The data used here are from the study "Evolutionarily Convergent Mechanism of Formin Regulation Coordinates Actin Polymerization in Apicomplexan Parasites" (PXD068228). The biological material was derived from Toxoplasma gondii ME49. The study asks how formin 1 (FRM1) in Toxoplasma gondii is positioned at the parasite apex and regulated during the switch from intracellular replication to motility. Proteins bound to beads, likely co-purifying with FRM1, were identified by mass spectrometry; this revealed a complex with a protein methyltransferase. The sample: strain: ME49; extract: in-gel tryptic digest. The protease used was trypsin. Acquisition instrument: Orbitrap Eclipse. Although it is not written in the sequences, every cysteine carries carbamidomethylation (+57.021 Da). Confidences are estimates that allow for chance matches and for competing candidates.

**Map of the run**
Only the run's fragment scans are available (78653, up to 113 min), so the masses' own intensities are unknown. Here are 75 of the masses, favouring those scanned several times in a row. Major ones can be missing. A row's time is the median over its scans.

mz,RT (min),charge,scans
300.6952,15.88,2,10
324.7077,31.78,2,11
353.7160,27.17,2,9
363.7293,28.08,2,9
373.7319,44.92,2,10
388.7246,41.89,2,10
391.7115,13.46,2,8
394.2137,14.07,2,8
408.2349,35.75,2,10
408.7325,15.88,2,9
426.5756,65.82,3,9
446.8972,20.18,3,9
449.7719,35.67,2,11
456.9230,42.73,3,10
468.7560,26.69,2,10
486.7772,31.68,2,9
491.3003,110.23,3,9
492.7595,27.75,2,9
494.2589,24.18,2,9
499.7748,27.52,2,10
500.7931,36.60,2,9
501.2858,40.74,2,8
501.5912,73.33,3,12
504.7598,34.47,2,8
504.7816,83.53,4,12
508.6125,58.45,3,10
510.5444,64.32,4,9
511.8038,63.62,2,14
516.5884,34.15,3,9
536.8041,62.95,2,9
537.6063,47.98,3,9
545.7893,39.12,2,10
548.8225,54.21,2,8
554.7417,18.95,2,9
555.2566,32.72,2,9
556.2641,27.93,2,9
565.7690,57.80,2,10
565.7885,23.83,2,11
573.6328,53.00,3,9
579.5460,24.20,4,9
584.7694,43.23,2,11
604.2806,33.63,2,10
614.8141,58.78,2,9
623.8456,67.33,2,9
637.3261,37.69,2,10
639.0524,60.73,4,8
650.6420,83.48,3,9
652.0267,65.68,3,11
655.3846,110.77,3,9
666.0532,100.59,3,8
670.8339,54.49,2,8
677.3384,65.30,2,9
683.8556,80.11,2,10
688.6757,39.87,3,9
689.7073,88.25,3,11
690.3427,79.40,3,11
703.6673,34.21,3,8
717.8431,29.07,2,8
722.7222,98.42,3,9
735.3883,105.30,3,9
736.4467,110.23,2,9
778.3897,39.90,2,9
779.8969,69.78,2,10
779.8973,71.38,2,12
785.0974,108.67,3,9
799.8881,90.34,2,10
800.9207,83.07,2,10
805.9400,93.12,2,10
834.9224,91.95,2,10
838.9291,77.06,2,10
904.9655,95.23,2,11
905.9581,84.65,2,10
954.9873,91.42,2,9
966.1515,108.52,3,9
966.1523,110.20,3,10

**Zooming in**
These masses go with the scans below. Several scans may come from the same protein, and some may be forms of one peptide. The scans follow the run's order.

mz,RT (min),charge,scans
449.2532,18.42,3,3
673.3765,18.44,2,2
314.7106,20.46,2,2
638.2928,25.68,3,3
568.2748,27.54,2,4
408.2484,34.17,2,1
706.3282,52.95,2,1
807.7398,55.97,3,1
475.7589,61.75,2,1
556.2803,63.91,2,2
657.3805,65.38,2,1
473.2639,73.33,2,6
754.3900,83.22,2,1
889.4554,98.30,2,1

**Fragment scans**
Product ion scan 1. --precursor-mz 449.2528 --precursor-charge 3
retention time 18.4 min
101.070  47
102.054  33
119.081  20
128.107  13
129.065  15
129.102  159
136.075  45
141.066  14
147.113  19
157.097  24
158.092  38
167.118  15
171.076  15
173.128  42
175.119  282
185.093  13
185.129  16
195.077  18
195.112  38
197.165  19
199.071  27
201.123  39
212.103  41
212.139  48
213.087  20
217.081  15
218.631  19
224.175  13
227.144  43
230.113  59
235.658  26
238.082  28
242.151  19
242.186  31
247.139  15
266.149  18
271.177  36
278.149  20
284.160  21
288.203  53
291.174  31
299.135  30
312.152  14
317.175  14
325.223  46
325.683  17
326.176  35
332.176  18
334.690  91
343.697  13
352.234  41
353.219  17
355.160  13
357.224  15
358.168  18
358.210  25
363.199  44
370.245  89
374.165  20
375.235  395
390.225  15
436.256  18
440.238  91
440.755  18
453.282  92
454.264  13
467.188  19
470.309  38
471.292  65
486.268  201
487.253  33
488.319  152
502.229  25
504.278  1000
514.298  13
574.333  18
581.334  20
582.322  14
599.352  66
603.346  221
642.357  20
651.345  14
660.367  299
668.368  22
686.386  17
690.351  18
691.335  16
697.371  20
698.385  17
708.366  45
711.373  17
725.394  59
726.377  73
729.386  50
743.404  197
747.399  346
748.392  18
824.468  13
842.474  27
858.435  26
Peptide candidates: {"KIQTQSGVESIR": "99%"}
Source protein: FUSE-binding protein 2 / KH-type splicing regulatory protein (FUBP2, A0A125YI48)
Annotated peaks: immonium Q (101.070), immonium E (102.054), internal GV-CO (129.102), internal GV (157.097), y1-NH3 (158.092), internal SI-CO (173.128), y1 (175.119), internal ES-H2O (199.071), internal SI (201.123), internal QT-H2O (212.103), internal ES (217.081), b2-H2O (224.175), b4-H2O(2+) (227.144), internal QT (230.113), internal IQ (242.151), b2 (242.186), y2-NH3 (271.177), y2 (288.203), b5-H2O(2+) (291.174), y9(3+) (326.176), b6-H2O(2+) (334.690), b6(2+) (343.697), b3-H2O (352.234), b3-NH3 (353.219), y3-H2O (357.224), y3-NH3 (358.210), b7-H2O(2+) (363.199), b3 (370.245), internal TQSG (374.165), y3 (375.235), b4-H2O (453.282), b4-NH3 (454.264), b4 (471.292), y4-H2O (486.268), y4-NH3 (487.253), y4 (504.278), b5-NH3 (582.322), b5 (599.352), y5 (603.346), y6-H2O (642.357), y6 (660.367), b6-H2O (668.368), b6 (686.386), b7-H2O (725.394), b7-NH3 (726.377), y7-H2O (729.386), b7 (743.404), y7 (747.399), b8-H2O (824.468), b8 (842.474), y8-NH3 (858.435)

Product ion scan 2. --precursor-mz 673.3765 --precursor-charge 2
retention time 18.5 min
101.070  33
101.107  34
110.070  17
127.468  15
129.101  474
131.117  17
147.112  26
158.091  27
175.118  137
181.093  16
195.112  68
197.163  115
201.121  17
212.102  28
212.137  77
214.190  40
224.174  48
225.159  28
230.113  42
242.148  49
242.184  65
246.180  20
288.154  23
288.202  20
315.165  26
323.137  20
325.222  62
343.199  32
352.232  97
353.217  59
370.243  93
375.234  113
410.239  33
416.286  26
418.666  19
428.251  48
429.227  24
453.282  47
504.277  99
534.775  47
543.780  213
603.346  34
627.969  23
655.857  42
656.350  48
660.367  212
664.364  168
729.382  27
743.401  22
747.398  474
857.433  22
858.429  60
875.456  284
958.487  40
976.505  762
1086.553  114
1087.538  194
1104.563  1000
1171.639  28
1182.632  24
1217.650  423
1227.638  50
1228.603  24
The same neutral mass as scan 1, in a different charge state and at about the same time. Recurring here: scan 1's b7, y1, y2, y3, y4, y5, y6 and y7.
Peptide candidates: {"KIQTQSGVESIR": "99%"}
Source protein: FUSE-binding protein 2 / KH-type splicing regulatory protein (FUBP2, A0A125YI48)
Annotated peaks: immonium Q (101.070), a1 (101.107), y1-NH3 (158.091), y1 (175.118), internal SI (201.121), internal QT-H2O (212.102), a2 (214.190), b2-H2O (224.174), b2-NH3 (225.159), internal QT (230.113), internal IQ (242.148), b2 (242.184), y2 (288.202), internal IQT (343.199), b3-H2O (352.232), b3-NH3 (353.217), b3 (370.243), y3 (375.234), y8-H2O(2+) (429.227), b4-H2O (453.282), y4 (504.277), y10-H2O(2+) (543.780), y5 (603.346), y6 (660.367), precursor-H2O(2+) (664.364), y7-H2O (729.382), b7 (743.401), y7 (747.398), y8-NH3 (858.429), y8 (875.456), y9-H2O (958.487), y9 (976.505), y10-H2O (1086.553), y10-NH3 (1087.538), y10 (1104.563), b11 (1171.639), y11 (1217.650)

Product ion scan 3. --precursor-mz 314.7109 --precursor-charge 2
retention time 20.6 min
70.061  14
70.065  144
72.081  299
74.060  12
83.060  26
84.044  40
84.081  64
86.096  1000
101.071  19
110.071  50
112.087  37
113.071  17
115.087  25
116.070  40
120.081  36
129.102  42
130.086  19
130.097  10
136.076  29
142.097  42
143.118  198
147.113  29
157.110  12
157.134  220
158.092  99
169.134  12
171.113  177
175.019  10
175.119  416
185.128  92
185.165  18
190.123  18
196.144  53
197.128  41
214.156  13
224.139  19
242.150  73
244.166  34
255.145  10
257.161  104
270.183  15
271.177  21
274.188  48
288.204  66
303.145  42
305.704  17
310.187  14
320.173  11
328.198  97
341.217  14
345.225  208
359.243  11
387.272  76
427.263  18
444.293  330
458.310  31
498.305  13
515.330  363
Peptide candidates: no peptide assigned

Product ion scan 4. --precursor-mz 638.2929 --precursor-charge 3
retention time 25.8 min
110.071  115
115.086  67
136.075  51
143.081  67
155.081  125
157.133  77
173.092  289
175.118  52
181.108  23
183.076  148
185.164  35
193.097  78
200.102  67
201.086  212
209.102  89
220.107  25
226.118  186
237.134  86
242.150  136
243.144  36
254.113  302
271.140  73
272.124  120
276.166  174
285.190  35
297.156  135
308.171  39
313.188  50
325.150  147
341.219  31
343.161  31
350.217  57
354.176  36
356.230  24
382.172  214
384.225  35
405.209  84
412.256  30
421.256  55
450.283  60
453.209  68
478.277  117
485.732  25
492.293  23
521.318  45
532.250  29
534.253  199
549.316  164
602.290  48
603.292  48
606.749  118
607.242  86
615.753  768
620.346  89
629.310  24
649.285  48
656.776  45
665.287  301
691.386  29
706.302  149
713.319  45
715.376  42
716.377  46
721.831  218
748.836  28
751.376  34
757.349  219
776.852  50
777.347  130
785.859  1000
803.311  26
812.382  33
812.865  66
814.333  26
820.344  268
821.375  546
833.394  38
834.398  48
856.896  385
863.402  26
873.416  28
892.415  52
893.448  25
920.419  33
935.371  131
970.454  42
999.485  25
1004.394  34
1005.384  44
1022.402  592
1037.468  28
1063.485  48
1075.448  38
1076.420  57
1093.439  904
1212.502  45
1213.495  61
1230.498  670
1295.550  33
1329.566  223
Peptide candidates: {"EAAAGAIVHASDNGDEETR": "99%"}
Source protein: FUSE-binding protein 2 / KH-type splicing regulatory protein (FUBP2, A0A125YI48)
Annotated peaks: immonium H (110.071), internal AA-CO (115.086), internal AA (143.081), a2 (173.092), y1 (175.118), internal HA-CO (181.108), b2-H2O (183.076), internal AAG (200.102), b2 (201.086), internal HA (209.102), internal VH (237.134), internal GAI (242.150), b3-H2O (254.113), internal AAAG (271.140), b3 (272.124), y2 (276.166), internal VHA (308.171), internal AGAI (313.188), b4-H2O (325.150), internal GAIV (341.219), b4 (343.161), internal IVH (350.217), b5-H2O (382.172), y3 (405.209), internal AIVH (421.256), b6-H2O (453.209), y4 (534.253), y11-H2O(2+) (606.749), y11-NH3(2+) (607.242), y11(2+) (615.753), y5 (649.285), y12-NH3(2+) (656.776), y12(2+) (665.287), y6 (706.302), y13-NH3(2+) (713.319), y13(2+) (721.831), y14-NH3(2+) (748.836), y14(2+) (757.349), y15-H2O(2+) (776.852), y15-NH3(2+) (777.347), y15(2+) (785.859), y7-NH3 (803.311), y16-NH3(2+) (812.865), y7 (820.344), y16(2+) (821.375), y17(2+) (856.896), y18(2+) (892.415), y8 (935.371), y9-H2O (1004.394), y9-NH3 (1005.384), y9 (1022.402), y10-NH3 (1076.420), y10 (1093.439), y11 (1230.498), y12 (1329.566)

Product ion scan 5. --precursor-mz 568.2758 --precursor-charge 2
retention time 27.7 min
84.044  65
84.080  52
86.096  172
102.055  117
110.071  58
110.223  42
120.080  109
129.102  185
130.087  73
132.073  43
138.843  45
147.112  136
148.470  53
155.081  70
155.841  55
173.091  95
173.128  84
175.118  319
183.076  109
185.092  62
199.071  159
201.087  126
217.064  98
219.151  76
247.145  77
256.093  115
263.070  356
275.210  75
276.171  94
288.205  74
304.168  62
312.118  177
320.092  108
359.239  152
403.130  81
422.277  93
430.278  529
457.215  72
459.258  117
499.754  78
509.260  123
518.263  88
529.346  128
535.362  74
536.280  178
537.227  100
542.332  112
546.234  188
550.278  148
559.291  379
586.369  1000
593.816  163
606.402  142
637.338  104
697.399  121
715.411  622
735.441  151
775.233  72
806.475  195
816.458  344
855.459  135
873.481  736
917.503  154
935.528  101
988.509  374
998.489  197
Peptide candidates: {"M[+15.9949]DGTEGVAAIR": "99%"}
Source protein: FUSE-binding protein 2 / KH-type splicing regulatory protein (FUBP2, A0A125YI48)
Annotated peaks: immonium E-H2O (84.044), immonium L/I (86.096), immonium E (102.055), y1 (175.118), b2-CH4SO (199.071), b3-CH4SO (256.093), b2 (263.070), y2 (288.205), b3 (320.092), y3 (359.239), b4-H2O (403.130), y4 (430.278), y5 (529.346), precursor-CH4SO(2+) (536.280), y6 (586.369), y7-H2O (697.399), y7 (715.411), y8 (816.458), y9 (873.481), y10 (988.509)

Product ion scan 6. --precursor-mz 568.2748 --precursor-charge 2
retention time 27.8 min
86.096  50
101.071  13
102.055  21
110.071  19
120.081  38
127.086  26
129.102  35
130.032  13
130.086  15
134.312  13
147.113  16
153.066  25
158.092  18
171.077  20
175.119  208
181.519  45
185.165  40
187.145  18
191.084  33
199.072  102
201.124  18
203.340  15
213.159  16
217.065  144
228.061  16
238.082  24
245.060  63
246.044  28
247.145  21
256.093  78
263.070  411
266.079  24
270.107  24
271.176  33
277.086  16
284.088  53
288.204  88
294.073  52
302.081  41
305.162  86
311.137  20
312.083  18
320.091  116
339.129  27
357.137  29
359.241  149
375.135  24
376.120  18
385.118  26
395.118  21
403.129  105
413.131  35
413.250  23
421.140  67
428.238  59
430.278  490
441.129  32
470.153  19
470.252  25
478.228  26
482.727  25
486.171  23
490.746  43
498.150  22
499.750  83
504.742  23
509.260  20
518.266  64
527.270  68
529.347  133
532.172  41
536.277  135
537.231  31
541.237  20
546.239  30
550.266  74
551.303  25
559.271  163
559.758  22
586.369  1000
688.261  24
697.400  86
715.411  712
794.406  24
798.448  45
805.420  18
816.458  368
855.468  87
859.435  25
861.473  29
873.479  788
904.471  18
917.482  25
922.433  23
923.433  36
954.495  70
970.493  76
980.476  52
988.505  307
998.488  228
Same precursor as scan 5 and at about the same time. Recurring here: that scan's y3, y4, y5, y6, y7, y8, y9 and y10.
Peptide candidates: {"M[+15.9949]DGTEGVAAIR": "99%"}
Source protein: FUSE-binding protein 2 / KH-type splicing regulatory protein (FUBP2, A0A125YI48)
Annotated peaks: immonium L/I (86.096), immonium E (102.055), y1-NH3 (158.092), y1 (175.119), b2-CH4SO (199.072), b2-H2O (245.060), b3-CH4SO (256.093), b2 (263.070), y2-NH3 (271.176), y2 (288.204), b3-H2O (302.081), b3 (320.091), y3 (359.241), b4-H2O (403.129), y4-NH3 (413.250), b4 (421.140), y9-H2O(2+) (428.238), y4 (430.278), y5 (529.347), b5-H2O (532.172), precursor-CH4SO(2+) (536.277), precursor-H2O(2+) (559.271), precursor-NH3(2+) (559.758), y6 (586.369), b7-H2O (688.261), y7-H2O (697.400), y7 (715.411), y8-H2O (798.448), y8 (816.458), y9-H2O (855.468), y9 (873.479), y10-H2O (970.493), y10 (988.505)

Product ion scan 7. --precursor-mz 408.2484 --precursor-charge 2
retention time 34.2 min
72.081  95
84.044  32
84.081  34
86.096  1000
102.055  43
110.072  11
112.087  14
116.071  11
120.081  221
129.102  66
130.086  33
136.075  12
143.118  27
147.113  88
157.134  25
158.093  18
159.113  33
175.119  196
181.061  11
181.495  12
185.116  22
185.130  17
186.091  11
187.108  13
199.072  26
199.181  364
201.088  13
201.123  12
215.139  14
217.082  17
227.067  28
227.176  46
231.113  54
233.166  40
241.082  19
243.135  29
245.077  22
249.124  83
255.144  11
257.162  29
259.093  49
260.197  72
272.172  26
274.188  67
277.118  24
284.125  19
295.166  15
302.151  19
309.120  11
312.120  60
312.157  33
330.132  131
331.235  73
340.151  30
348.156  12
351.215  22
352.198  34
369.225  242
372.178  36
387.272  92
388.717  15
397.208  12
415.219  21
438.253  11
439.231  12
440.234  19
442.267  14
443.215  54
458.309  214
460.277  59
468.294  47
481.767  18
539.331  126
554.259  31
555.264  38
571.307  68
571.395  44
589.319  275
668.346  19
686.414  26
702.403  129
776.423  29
Peptide candidates: {"LIEEALK": "99%"}
Source protein: FUSE-binding protein 2 / KH-type splicing regulatory protein (FUBP2, A0A125YI48)
Annotated peaks: immonium E-H2O (84.044), immonium K-NH3 (84.081), immonium L/I (86.096), immonium E (102.055), y1-H2O (129.102), y1-NH3 (130.086), y1 (147.113), internal AL-CO (157.134), internal AL (185.130), a2 (199.181), internal EA (201.088), internal IE-CO (215.139), b2 (227.176), internal EE-H2O (241.082), internal IE (243.135), internal EE (259.093), y2 (260.197), y5(2+) (295.166), internal EEA-H2O (312.120), internal EEA (330.132), y3 (331.235), internal IEE (372.178), y4-H2O (442.267), internal IEEA (443.215), y4 (460.277), y5-H2O (571.307), y5 (589.319), y6 (702.403)
Looks chimeric with: EFAVPPR/2 at m/z 408.22, with y1 (175.119), y2 (272.172), b2 (277.118), b3 (348.156), y3 (369.225), y4 (468.294), y5 (539.331)

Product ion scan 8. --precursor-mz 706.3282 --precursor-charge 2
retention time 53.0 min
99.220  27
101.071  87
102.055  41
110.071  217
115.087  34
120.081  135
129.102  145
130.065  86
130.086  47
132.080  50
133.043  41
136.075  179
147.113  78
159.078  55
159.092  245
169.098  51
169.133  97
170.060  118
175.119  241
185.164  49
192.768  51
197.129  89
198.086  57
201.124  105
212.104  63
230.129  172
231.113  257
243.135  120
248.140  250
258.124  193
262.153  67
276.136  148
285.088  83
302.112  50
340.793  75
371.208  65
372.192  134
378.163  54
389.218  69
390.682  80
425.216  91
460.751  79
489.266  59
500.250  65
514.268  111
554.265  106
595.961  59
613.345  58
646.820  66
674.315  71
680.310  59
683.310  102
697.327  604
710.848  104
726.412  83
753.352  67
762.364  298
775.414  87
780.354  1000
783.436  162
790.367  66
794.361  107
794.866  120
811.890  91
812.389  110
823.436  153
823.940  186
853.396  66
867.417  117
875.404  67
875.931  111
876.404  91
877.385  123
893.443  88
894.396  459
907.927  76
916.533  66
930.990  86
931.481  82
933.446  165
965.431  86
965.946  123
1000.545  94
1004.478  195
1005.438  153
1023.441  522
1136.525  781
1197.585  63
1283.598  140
Peptide candidates: {"QFLENPEEYSR": "99%"}
Source protein: Uncharacterized protein (TGME49_214140, S8EW31)
Annotated peaks: a1 (101.071), immonium E (102.055), immonium F (120.081), immonium Y (136.075), y1 (175.119), internal NP (212.104), internal LE (243.135), a2 (248.140), b2-H2O (258.124), y2 (262.153), b2 (276.136), b3-H2O (371.208), b3-NH3 (372.192), b3 (389.218), y6(2+) (390.682), y3 (425.216), b4-H2O (500.250), y4 (554.265), y5 (683.310), precursor-H2O(2+) (697.327), y6 (780.354), y7-NH3 (877.385), y7 (894.396), y8-H2O (1005.438), y8 (1023.441), y9 (1136.525), y10 (1283.598)

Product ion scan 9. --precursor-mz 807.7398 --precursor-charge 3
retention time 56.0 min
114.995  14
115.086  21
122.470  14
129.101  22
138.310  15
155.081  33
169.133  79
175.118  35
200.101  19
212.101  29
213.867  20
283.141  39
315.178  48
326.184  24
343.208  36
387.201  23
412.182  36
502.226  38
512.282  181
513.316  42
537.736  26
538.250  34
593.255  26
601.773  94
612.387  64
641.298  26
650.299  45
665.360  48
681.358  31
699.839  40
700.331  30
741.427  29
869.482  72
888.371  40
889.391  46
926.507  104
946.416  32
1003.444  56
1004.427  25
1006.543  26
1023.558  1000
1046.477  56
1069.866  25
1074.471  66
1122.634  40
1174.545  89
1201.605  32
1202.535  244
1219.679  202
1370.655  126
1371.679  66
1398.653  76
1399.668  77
Peptide candidates: {"GTRPGPYCGGAQPVPGGAEVGLPAR": "99%"}
Source protein: Uncharacterized protein (TGME49_214140, S8EW31)
Annotated peaks: internal PG (155.081), y1 (175.118), internal AQ (200.101), internal PGG (212.101), internal PGGA (283.141), b3 (315.178), y3-NH3 (326.184), y3 (343.208), internal PGGAE (412.182), b10(2+) (502.226), y11(2+) (512.282), y5 (513.316), b11(2+) (537.736), b12-NH3(2+) (593.255), b12(2+) (601.773), y6 (612.387), b13-H2O(2+) (641.298), b13(2+) (650.299), y14-H2O(2+) (665.360), b14(2+) (699.839), y7 (741.427), y9 (869.482), b8 (889.391), y10 (926.507), b9 (946.416), b10 (1003.444), y11-NH3 (1006.543), y11 (1023.558), a11 (1046.477), b11 (1074.471), y12 (1122.634), a12 (1174.545), b12 (1202.535), y13 (1219.679), a14 (1370.655), b14 (1398.653), b14 isotope (1399.668)

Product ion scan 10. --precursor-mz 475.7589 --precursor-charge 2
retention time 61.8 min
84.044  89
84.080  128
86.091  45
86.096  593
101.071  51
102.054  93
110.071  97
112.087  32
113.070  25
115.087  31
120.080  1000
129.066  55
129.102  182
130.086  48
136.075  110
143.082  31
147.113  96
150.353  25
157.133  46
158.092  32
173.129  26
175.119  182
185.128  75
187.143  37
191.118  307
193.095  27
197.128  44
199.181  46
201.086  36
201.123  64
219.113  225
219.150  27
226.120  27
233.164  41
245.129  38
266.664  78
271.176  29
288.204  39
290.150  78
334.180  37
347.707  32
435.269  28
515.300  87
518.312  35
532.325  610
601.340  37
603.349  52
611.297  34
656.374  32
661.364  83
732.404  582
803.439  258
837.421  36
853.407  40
Peptide candidates: {"FAAEPFLR": "99%"}
Source protein: Uncharacterized protein (TGME49_214140, S8EW31)
Annotated peaks: immonium E-H2O (84.044), immonium L/I (86.096), immonium E (102.054), immonium R-NH3 (112.087), internal AA-CO (115.087), immonium F (120.080), internal AA (143.082), y1-NH3 (158.092), y1 (175.119), a2 (191.118), internal AE (201.086), b2 (219.113), internal PF (245.129), y4(2+) (266.664), y2-NH3 (271.176), y2 (288.204), b3 (290.150), y3 (435.269), y4-NH3 (515.300), y4 (532.325), y5 (661.364), y6 (732.404), y7 (803.439)

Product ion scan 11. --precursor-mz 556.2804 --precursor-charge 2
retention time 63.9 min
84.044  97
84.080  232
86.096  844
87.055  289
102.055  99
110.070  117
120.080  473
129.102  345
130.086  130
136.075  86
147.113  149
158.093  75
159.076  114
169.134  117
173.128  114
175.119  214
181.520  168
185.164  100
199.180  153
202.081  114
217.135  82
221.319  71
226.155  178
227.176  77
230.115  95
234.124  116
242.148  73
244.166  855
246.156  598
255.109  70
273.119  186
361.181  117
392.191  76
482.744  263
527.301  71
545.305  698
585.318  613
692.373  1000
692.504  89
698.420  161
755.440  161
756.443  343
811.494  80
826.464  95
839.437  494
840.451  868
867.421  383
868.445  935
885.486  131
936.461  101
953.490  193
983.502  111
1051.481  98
Peptide candidates: {"ASNFFAIDAR": "99%"}
Source protein: Uncharacterized protein (TGME49_214140, S8EW31)
Annotated peaks: immonium L/I (86.096), immonium N (87.055), immonium F (120.080), y1-NH3 (158.093), b2 (159.076), y1 (175.119), y2 (246.156), b3-H2O (255.109), b3 (273.119), y3 (361.181), y5 (545.305), y6 (692.373), y7 (839.437), y8-NH3 (936.461), y8 (953.490)

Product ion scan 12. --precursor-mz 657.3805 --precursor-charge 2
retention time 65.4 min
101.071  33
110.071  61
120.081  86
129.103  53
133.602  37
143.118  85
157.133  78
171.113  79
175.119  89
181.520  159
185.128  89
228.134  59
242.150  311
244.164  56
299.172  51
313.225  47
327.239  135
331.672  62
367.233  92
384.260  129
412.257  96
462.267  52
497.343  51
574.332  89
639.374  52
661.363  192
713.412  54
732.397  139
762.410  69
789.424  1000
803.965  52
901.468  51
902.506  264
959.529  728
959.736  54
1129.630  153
Peptide candidates: {"LAGLGLGASGLQTR": "99%"}
Source protein: Uncharacterized protein (TGME49_214140, S8EW31)
Annotated peaks: immonium Q (101.071), internal GL-CO (143.118), a2 (157.133), internal GL (171.113), y1 (175.119), b2 (185.128), internal GLG (228.134), b3 (242.150), internal GLQ (299.172), a5 (384.260), b5 (412.257), y5 (574.332), y6 (661.363), y7 (732.397), y8 (789.424), y9 (902.506), y10 (959.529), y12 (1129.630)

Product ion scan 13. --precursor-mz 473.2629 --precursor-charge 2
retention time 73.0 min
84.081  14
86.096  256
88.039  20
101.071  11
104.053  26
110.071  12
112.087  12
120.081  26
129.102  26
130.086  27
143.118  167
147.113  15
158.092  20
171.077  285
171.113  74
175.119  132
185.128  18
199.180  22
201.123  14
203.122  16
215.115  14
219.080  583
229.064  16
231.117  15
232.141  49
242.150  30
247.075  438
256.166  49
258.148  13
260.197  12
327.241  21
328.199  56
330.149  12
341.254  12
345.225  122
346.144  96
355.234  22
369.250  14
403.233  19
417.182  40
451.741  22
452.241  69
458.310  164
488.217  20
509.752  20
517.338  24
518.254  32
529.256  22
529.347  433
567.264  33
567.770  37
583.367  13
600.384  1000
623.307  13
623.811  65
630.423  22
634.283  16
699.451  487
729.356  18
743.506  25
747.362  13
Peptide candidates: {"DMVAAIIGR": "99%"}
Source protein: FUSE-binding protein 2 / KH-type splicing regulatory protein (FUBP2, A0A125YI48)
Annotated peaks: immonium L/I (86.096), a1 (88.039), immonium M (104.053), immonium R-NH3 (112.087), internal VA-CO (143.118), y1-NH3 (158.092), internal VA (171.113), y1 (175.119), internal AI (185.128), internal MV-CO (203.122), y2-NH3 (215.115), a2 (219.080), b2-H2O (229.064), internal MV (231.117), y2 (232.141), internal VAA (242.150), b2 (247.075), internal AAI (256.166), y3-NH3 (328.199), y3 (345.225), b3 (346.144), internal VAAI (355.234), internal AAII (369.250), b4 (417.182), y4 (458.310), b5 (488.217), y5 (529.347), y6 (600.384), y7 (699.451)

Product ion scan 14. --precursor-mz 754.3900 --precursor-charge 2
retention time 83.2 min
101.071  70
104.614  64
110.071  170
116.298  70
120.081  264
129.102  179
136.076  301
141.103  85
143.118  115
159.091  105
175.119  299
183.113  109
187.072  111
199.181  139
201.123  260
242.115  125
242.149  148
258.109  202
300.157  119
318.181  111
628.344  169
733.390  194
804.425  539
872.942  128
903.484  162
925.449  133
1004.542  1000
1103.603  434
Peptide candidates: {"GEAFVTVAEALGSTR": "99%"}
Source protein: Uncharacterized protein (TGME49_214140, S8EW31)
Annotated peaks: immonium F (120.081), y1 (175.119), internal VT-H2O (183.113), b2 (187.072), internal VT (201.123), internal ALG (242.149), b3 (258.109), internal VAE (300.157), internal AFV (318.181), y7 (733.390), y8 (804.425), y9 (903.484), y10 (1004.542), y11 (1103.603)

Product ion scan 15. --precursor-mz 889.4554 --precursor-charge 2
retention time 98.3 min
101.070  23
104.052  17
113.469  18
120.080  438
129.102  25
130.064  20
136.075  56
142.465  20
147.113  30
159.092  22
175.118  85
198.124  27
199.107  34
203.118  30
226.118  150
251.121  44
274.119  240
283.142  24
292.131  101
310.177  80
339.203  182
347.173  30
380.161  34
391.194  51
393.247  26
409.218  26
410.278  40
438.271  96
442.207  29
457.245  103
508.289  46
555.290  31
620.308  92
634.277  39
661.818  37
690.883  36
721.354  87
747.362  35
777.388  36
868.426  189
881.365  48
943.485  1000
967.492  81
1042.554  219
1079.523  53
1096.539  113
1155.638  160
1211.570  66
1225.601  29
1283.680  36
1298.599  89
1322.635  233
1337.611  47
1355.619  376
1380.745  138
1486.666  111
Peptide candidates: {"YSFPQLVPVLGADTDR": "90%"}
Source protein: Uncharacterized protein (TGME49_214140, S8EW31)
Annotated peaks: immonium Q (101.070), immonium F (120.080), immonium Y (136.075), y1 (175.118), internal PQ-CO (198.124), internal PQ (226.118), internal PQL (339.203), b3-H2O (380.161), y3 (391.194), internal PQLV (438.271), y6 (634.277), y13(2+) (690.883), y7 (747.362), y9 (943.485), y10 (1042.554), y11 (1155.638), y13 (1380.745)

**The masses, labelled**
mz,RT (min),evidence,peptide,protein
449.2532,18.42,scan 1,KIQTQSGVESIR,FUBP2
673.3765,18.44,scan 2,KIQTQSGVESIR,FUBP2
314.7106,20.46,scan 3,unknown,-
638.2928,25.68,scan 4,EAAAGAIVHASDNGDEETR,FUBP2
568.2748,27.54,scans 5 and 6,M[+15.9949]DGTEGVAAIR,FUBP2
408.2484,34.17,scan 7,LIEEALK,FUBP2
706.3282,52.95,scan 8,QFLENPEEYSR,Uncharacterized protein (S8EW31)
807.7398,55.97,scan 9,GTRPGPYCGGAQPVPGGAEVGLPAR,Uncharacterized protein (S8EW31)
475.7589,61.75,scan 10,FAAEPFLR,Uncharacterized protein (S8EW31)
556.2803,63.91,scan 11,ASNFFAIDAR,Uncharacterized protein (S8EW31)
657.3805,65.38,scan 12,LAGLGLGASGLQTR,Uncharacterized protein (S8EW31)
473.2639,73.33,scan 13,DMVAAIIGR,FUBP2
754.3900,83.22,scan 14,GEAFVTVAEALGSTR,Uncharacterized protein (S8EW31)
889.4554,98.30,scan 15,YSFPQLVPVLGADTDR,Uncharacterized protein (S8EW31)

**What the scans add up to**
- Scans 1, 2, 4, 5, 6, 7 and 13: 5 peptides of FUSE-binding protein 2 / KH-type splicing regulatory protein (FUBP2, A0A125YI48). These scans cover residues 762-770, 777-799 and 811-836 of its 941 residues.
- Scans 8, 9, 10, 11, 12, 14 and 15: 7 peptides of Uncharacterized protein (TGME49_214140, S8EW31). These scans cover residues 843-852, 1001-1014, 1102-1117, 1286-1296, 1306-1320, 1406-1430 and 1956-1963 of its 1975 residues.